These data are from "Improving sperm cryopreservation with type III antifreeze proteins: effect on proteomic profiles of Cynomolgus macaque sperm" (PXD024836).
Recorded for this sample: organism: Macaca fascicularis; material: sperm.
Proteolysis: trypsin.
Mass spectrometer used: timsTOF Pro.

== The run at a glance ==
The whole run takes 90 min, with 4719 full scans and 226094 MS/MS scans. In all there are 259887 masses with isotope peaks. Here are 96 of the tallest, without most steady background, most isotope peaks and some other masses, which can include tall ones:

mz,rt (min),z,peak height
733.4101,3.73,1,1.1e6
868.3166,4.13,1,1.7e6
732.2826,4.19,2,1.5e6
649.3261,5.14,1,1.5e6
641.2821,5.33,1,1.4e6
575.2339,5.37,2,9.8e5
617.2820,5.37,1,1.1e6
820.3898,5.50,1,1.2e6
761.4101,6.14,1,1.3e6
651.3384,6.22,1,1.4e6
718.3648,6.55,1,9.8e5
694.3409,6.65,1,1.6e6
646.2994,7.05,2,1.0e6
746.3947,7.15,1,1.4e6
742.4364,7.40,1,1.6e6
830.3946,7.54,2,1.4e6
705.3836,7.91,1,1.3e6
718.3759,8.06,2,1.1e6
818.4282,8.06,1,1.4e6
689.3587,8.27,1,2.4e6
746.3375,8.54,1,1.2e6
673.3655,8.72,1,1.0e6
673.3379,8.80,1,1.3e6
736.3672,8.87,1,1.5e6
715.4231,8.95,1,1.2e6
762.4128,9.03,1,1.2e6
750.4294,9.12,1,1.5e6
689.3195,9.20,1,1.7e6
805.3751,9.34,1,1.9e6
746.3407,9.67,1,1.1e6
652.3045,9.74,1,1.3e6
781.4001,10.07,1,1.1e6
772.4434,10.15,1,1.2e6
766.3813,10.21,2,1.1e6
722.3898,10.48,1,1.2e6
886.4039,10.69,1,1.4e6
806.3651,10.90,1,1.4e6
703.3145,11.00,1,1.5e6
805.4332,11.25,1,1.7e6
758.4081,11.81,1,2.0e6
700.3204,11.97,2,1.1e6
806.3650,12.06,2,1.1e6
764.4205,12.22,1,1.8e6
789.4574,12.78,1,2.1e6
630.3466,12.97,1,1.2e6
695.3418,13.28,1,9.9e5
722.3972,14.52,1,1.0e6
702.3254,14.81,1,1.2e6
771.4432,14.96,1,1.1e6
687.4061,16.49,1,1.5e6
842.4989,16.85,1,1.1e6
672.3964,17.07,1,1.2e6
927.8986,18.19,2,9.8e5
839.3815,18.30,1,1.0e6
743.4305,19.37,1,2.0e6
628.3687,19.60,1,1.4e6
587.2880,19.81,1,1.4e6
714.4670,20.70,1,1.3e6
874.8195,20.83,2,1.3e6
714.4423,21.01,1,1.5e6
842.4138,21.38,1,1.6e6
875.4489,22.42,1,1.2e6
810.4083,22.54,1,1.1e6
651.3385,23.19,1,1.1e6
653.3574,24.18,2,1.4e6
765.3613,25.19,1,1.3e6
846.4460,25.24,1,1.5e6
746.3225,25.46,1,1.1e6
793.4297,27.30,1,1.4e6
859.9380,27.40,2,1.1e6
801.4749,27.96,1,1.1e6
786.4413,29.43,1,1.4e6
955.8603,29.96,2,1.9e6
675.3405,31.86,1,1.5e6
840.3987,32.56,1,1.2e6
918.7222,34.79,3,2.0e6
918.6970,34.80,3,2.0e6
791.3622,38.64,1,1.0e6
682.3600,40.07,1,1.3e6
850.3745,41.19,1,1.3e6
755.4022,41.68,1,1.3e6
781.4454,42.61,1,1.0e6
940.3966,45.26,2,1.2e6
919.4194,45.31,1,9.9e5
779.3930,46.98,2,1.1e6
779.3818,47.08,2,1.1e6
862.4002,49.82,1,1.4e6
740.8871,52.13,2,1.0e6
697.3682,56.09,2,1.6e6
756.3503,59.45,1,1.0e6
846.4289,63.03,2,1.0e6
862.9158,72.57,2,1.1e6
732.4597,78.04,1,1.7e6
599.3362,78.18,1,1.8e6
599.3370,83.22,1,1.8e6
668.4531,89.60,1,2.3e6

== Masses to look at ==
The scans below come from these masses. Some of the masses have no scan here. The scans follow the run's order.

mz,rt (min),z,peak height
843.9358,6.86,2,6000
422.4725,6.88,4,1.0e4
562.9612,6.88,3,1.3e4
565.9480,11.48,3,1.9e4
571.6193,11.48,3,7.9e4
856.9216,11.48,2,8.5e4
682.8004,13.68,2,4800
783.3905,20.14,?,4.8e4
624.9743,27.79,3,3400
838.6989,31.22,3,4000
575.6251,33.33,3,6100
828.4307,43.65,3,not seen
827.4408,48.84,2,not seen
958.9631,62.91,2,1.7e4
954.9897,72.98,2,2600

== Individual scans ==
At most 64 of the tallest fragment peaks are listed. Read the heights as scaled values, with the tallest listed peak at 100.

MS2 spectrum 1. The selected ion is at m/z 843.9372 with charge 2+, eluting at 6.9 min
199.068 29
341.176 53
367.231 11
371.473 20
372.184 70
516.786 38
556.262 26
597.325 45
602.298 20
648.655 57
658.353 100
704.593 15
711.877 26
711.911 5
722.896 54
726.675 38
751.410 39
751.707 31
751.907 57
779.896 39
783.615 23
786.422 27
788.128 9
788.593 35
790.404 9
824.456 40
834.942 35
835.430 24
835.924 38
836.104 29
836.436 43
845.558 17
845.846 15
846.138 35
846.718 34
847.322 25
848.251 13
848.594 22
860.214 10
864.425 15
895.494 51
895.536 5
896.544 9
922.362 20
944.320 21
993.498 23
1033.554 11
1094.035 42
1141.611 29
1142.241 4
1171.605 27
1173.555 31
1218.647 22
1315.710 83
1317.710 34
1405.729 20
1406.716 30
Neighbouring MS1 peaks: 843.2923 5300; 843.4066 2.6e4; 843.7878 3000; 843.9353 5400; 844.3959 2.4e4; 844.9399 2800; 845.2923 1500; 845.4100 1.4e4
Explained peaks: 658.35 [y12++] | 1315.71 [y12] | 372.18 [b4] | 895.49 [y8] | 597.33 [y5] | 824.46 [y7] | 516.79 [y9++] | 834.94 [parent-H2O++] | 786.42 [y15++] | 556.26 [b6] | 835.43 [parent-NH3++] | 1218.65 [y11]
Peptide call: DAGKPSVHAQVAELHK - secure, 99%

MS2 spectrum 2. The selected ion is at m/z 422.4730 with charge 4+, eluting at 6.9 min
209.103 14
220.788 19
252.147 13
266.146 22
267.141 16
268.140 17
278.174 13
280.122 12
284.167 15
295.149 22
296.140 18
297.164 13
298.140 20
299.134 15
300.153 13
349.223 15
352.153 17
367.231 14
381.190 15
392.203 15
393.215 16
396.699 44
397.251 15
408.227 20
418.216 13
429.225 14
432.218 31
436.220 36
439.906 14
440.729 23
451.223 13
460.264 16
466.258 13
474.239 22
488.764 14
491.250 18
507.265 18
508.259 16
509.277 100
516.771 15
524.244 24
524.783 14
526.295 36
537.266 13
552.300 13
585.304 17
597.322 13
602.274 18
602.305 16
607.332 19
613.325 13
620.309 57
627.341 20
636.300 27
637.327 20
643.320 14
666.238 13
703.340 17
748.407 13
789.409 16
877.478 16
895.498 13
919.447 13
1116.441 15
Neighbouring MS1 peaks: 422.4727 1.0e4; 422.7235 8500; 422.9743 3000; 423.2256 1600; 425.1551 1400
Explained peaks: 620.31 [PSVHAQ internal] | 396.70 [b8++] | 526.30 [y4] | 432.22 [b9++] | 637.33 [b7-H2O] | 267.14 [y2-NH3] | 877.48 [y8-H2O] | 508.26 [y9-NH3++] | 284.17 [y2] | 516.77 [y9++] | 397.25 [y3] | 537.27 [b11-NH3++] | 895.50 [y8] | 451.22 [b5-H2O] | 597.32 [y5] | 300.15 [VAE internal] | 418.22 [parent-NH3++++]
Peptide call: DAGKPSVHAQVAELHK - probable, 90%

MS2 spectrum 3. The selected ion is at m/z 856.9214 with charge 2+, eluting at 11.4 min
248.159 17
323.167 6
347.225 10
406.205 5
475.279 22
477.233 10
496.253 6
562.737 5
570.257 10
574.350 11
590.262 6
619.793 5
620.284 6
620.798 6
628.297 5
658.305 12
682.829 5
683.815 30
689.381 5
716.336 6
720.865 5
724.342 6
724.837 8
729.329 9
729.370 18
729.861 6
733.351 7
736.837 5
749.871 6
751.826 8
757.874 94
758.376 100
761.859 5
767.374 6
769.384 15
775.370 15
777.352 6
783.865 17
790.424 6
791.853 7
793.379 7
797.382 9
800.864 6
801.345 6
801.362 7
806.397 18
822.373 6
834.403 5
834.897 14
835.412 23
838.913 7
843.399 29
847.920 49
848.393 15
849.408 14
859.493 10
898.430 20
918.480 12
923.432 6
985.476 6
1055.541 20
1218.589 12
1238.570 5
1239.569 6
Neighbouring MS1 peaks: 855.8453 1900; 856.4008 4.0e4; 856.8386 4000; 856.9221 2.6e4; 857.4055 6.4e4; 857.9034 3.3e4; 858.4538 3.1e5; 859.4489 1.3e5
Explained peaks: 758.38 [y14++ isotope] | 757.87 [y14++] | 847.92 [parent-H2O++] | 683.82 [b13++] | 475.28 [y4] | 1055.54 [y9] | 729.37 [y13++] | 806.40 [y15++] | 783.87 [b15++] | 248.16 [y2] | 775.37 [b15-NH3++] | 658.31 [b7] | 918.48 [y8] | 1218.59 [y10] | 574.35 [y5] | 347.23 [y3] | 477.23 [b6-H2O] | 570.26 [b11++] | 724.84 [b14-NH3++] | 733.35 [b14++] | 923.43 [b9] | 323.17 [PGPA internal] | 777.35 [b8-H2O] | 724.34 [b14-H2O++] | 790.42 [y7] | 1239.57 [b12 isotope] | 406.21 [b5-H2O] | 619.79 [b12++] | 1238.57 [b12] | 689.38 [y6] | 720.87 [y13-NH3++]
Peptide call: TPGPAAYHQTDVQVTK - secure, 99%

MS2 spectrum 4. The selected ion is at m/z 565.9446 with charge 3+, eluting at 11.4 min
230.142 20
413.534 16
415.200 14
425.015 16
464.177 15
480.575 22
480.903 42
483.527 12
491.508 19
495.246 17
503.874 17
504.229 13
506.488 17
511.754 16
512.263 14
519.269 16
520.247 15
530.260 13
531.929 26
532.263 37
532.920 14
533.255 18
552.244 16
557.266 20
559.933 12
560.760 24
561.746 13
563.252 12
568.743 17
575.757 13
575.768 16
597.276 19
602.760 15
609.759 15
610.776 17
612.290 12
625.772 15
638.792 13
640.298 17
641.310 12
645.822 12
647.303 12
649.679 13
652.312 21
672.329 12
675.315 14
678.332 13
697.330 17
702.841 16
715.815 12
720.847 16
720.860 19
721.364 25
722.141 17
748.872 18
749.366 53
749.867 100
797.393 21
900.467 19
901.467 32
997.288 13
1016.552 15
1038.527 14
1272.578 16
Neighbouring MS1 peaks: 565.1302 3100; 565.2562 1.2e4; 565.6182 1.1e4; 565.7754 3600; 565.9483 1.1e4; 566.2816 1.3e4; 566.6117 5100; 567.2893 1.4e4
Compared with scan 3, this peptide measures about 17.02 Da lighter. Moved by the same mass, divided by the ion's charge: scan 3's b11++ to 561.75, b13++ to 675.32, y8 to 901.47, y9 to 1038.53, y13++ to 720.86.
Explained peaks: 749.37 [y14++] | 532.26 [y15+++] | 901.47 [y8] | 721.36 [y13++ isotope] | 720.86 [y13++] | 495.25 [b6] | 640.30 [b7-H2O] | 602.76 [b12-NH3++] | 675.32 [b13++] | 1038.53 [y9] | 561.75 [b11++] | 504.23 [b10++] | 672.33 [y12++]
Peptide call: TPGPAAYHQ[-17.0265]TDVQVTK - uncertain, 60%; alternatively TPGPAAYHQTDVQ[-17.0265]VTK - outside chance, 10%
Localization is not certain.

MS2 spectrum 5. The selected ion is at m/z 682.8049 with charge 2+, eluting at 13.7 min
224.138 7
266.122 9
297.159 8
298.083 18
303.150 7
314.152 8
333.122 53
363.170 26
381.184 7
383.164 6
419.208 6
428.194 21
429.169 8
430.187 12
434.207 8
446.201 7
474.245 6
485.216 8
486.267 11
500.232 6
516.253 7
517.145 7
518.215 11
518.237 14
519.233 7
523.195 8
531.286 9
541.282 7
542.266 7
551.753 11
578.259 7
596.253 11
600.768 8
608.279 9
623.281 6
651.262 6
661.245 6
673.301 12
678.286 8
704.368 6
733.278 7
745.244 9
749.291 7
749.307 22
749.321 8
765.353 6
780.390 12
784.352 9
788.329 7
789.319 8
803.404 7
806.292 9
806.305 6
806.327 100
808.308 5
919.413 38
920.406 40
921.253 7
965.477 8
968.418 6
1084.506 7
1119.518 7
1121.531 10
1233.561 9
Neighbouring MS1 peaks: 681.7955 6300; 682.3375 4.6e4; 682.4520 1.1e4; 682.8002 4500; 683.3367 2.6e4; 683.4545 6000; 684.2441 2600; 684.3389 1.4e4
Explained peaks: 806.33 [y7] | 333.12 [b3] | 919.41 [y8] | 363.17 [PHQ internal] | 428.19 [b4-H2O] | 518.24 [y4] | 551.75 [y10-NH3++] | 608.28 [y11-H2O++] | 1233.56 [y11] | 266.12 [y2-H2O] | 434.21 [APHQ internal] | 749.32 [y6] | 429.17 [b4-NH3] | 789.32 [y7-NH3] | 446.20 [b4] | 542.27 [b5-NH3] | 541.28 [b5-H2O] | 1119.52 [y10] | 500.23 [y4-H2O]
Peptide call: MNSLLGC[+57.0215]APHQH - secure, 99%

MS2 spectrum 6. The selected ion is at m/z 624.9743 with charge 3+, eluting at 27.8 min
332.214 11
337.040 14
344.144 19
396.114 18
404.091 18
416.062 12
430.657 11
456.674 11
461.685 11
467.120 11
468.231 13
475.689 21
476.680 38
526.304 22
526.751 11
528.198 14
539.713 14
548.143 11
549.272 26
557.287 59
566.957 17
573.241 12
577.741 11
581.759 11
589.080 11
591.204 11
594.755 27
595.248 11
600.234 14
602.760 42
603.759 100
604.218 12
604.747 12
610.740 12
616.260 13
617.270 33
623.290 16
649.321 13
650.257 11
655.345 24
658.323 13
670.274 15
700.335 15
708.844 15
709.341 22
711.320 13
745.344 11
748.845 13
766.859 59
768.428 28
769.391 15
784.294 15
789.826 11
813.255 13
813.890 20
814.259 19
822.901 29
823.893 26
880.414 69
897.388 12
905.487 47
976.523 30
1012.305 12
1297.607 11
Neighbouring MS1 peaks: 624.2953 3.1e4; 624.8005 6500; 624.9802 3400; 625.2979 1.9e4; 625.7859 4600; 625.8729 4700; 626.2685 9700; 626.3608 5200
Explained peaks: 880.41 [y15++] | 905.49 [y7] | 976.52 [y8] | 822.90 [y14++] | 768.43 [y6] | 655.35 [y5] | 709.34 [y12++ isotope] | 526.30 [y4] | 813.89 [y14-H2O++] | 344.14 [DLD internal] | 700.34 [y12-NH3++] | 708.84 [y12++] | 649.32 [y11-H2O++] | 658.32 [y11++] | 897.39 [b8]
Peptide call: IDLDTSDHAHLEHITR - secure, 99%

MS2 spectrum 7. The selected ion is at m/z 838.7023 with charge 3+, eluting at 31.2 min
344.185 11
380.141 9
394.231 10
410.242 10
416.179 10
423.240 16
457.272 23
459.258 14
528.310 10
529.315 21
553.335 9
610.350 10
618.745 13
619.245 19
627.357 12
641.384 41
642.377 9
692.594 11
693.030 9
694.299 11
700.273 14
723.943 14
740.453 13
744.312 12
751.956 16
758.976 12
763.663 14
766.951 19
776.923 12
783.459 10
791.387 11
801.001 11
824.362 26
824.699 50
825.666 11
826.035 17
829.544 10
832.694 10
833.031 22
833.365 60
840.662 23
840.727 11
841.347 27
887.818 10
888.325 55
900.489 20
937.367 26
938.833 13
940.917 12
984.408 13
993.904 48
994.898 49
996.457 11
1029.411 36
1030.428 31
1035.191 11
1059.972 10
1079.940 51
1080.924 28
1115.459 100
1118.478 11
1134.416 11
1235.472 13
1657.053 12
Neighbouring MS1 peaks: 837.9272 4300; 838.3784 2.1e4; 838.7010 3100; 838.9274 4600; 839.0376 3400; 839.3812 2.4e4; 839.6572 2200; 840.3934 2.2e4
Explained peaks: 1115.46 [y20++] | 833.37 [parent-NH3+++ isotope] | 1079.94 [y19++] | 993.90 [y17++] | 641.38 [b6] | 1029.41 [y18++] | 937.37 [y16++] | 457.27 [b4] | 833.03 [parent-NH3+++] | 900.49 [b8] | 619.25 [y5-NH3] | 740.45 [b7] | 1235.47 [y11] | 1134.42 [y10] | 1118.48 [b20-NH3++] | 528.31 [b5] | 887.82 [y15++] | 832.69 [parent-H2O+++] | 380.14 [SEY internal]
Peptide call: IK[+43.0058]ATALVC[+57.0215]SEYTC[+57.0215]SGHGVC[+57.0215]DSR - outside chance, 20%; alternatively [+43.0058]-IKATALVC[+57.0215]SEYTC[+57.0215]SGHGVC[+57.0215]DSR - outside chance, 15%
Localization is not certain.

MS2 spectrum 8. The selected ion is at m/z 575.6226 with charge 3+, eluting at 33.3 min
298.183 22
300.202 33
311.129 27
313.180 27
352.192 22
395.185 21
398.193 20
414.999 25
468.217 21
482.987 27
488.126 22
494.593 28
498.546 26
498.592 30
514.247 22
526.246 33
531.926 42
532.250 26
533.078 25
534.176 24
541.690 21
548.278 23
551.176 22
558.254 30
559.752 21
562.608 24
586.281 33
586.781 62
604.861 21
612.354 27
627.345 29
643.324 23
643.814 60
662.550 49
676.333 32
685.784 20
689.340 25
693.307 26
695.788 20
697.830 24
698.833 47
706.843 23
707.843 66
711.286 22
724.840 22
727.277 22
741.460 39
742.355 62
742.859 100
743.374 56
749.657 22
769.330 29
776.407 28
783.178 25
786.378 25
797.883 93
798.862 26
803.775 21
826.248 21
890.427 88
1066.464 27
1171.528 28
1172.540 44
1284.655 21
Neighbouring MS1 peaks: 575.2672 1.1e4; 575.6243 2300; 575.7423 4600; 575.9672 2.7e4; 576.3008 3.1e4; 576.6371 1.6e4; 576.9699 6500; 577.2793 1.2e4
Explained peaks: 742.86 [y13++ isotope] | 797.88 [y14-NH3++] | 890.43 [y7] | 742.36 [y13++] | 586.28 [y10++] | 676.33 [y5] | 1171.53 [y10] | 313.18 [b3] | 697.83 [y12-H2O++] | 548.28 [y4] | 706.84 [y12++] | 514.25 [y8++]
Peptide call: LQAQLGSHDVQEMLR - secure, 99%

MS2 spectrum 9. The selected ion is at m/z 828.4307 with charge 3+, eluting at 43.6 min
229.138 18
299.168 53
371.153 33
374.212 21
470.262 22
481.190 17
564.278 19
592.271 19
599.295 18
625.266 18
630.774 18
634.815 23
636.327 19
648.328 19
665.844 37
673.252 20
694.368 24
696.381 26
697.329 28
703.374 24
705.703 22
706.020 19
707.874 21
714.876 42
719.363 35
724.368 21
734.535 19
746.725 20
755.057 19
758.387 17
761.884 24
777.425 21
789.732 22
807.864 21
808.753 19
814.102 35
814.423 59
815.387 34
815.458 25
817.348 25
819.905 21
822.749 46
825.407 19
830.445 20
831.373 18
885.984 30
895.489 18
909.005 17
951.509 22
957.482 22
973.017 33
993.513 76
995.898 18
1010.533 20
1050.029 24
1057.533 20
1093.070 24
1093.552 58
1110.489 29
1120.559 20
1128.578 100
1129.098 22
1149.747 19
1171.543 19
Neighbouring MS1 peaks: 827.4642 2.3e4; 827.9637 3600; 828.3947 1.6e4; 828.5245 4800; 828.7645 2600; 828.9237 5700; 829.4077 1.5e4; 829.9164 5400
Explained peaks: 1128.58 [y20++] | 993.51 [y17++] | 299.17 [b3] | 822.75 [parent-NH3+++] | 714.88 [y12++] | 1093.07 [y19++] | 374.21 [y3] | 1057.53 [y18++]
Peptide call: VQAAQSEAK[+43.0058]VVSQYHELVVQAR - uncertain, 40%

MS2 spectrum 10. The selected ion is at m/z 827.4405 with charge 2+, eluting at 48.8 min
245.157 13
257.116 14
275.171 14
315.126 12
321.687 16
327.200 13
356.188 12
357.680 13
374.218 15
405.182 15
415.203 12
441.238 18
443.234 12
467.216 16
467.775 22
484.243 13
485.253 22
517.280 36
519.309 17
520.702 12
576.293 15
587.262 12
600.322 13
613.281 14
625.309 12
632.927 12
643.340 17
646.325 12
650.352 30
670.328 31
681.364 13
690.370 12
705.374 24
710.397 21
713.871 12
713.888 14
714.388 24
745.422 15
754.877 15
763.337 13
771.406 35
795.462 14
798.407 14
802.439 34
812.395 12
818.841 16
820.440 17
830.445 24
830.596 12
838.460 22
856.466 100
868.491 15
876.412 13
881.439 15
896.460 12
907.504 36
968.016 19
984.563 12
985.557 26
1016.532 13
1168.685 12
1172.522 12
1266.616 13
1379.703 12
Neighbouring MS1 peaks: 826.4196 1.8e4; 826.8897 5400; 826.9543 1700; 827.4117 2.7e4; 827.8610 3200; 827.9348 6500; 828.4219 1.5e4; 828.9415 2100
Explained peaks: 856.47 [y7] | 670.33 [b5] | 714.39 [y11++ isotope] | 705.37 [y11-NH3++] | 838.46 [y7-H2O] | 467.22 [b4-NH3] | 275.17 [y2] | 713.89 [y11++] | 798.41 [b6] | 681.36 [b11-H2O++] | 1266.62 [b10] | 484.24 [b4] | 984.56 [y8] | 690.37 [b11++] | 443.23 [QWK internal] | 1379.70 [b11] | 625.31 [b10-NH3++] | 356.19 [b3] | 646.33 [y5]
Peptide call: INQQWKPIEELQK - secure, 99%

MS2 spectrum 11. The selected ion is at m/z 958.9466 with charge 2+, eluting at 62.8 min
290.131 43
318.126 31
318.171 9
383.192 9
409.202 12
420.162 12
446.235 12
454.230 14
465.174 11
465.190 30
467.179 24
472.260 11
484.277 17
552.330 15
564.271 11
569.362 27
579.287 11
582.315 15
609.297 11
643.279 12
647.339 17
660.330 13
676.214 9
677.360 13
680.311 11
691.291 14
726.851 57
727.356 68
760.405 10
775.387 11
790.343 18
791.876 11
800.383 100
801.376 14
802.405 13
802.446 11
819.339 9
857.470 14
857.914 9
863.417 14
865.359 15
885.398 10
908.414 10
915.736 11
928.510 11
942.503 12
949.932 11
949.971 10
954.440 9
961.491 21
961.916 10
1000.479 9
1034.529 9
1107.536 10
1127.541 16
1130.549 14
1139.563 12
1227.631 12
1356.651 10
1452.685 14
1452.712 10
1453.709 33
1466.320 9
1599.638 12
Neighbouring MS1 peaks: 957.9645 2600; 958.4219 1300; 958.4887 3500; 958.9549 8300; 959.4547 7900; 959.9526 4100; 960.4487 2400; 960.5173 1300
Explained peaks: 800.38 [y13++] | 727.36 [y12++ isotope] | 726.85 [y12++] | 290.13 [a2] | 318.13 [b2] | 465.19 [b3] | 790.34 [b6] | 1127.54 [y9] | 691.29 [b5] | 454.23 [PEVQ internal] | 446.24 [y4] | 609.30 [y5] | 791.88 [y13-NH3++] | 564.27 [y9++] | 949.93 [parent-H2O++] | 1452.71 [y12] | 318.17 [y3]
Peptide call: MWFPEVQNIYYQGNK - secure, 99%

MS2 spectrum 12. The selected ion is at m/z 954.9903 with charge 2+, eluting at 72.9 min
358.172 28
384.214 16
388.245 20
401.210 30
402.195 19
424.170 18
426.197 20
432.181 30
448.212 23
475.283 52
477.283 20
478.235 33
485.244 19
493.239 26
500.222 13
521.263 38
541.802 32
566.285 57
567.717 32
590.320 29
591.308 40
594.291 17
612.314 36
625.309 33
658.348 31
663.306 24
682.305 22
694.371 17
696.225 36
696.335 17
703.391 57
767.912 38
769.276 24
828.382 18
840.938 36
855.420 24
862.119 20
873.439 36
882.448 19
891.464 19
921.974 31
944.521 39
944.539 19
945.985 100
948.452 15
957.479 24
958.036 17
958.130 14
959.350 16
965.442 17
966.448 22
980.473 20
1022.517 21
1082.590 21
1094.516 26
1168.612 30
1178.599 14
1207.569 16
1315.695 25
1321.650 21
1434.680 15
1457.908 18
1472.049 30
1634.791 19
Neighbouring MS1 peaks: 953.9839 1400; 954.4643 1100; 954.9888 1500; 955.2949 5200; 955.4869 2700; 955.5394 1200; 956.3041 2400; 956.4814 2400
Explained peaks: 945.99 [parent-H2O++] | 703.39 [y6] | 475.28 [y4] | 840.94 [y14++] | 873.44 [b15-NH3++] | 658.35 [y11++] | 1168.61 [y10] | 590.32 [y5] | 358.17 [b3-H2O] | 1315.70 [y11] | 388.25 [y3] | 944.54 [y8] | 1634.79 [b14] | 828.38 [b7] | 965.44 [b8] | 594.29 [b5] | 1434.68 [b12] | 500.22 [FSHQ internal]
Peptide call: EVFAFFSHQLLDSLQK - secure, 99%

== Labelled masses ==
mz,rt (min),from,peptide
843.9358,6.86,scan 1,DAGKPSVHAQVAELHK
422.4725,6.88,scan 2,DAGKPSVHAQVAELHK
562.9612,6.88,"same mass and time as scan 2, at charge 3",DAGKPSVHAQVAELHK
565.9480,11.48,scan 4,TPGPAAYHQ[-17.0265]TDVQVTK (uncertain)
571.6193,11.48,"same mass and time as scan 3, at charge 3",TPGPAAYHQTDVQVTK
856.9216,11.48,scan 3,TPGPAAYHQTDVQVTK
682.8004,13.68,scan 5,MNSLLGC[+57.0215]APHQH
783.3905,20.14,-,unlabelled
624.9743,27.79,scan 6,IDLDTSDHAHLEHITR
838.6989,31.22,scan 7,IK[+43.0058]ATALVC[+57.0215]SEYTC[+57.0215]SGHGVC[+57.0215]DSR (only a guess)
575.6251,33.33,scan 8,LQAQLGSHDVQEMLR
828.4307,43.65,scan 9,VQAAQSEAK[+43.0058]VVSQYHELVVQAR (only a guess)
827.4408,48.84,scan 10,INQQWKPIEELQK
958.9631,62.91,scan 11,MWFPEVQNIYYQGNK
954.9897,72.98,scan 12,EVFAFFSHQLLDSLQK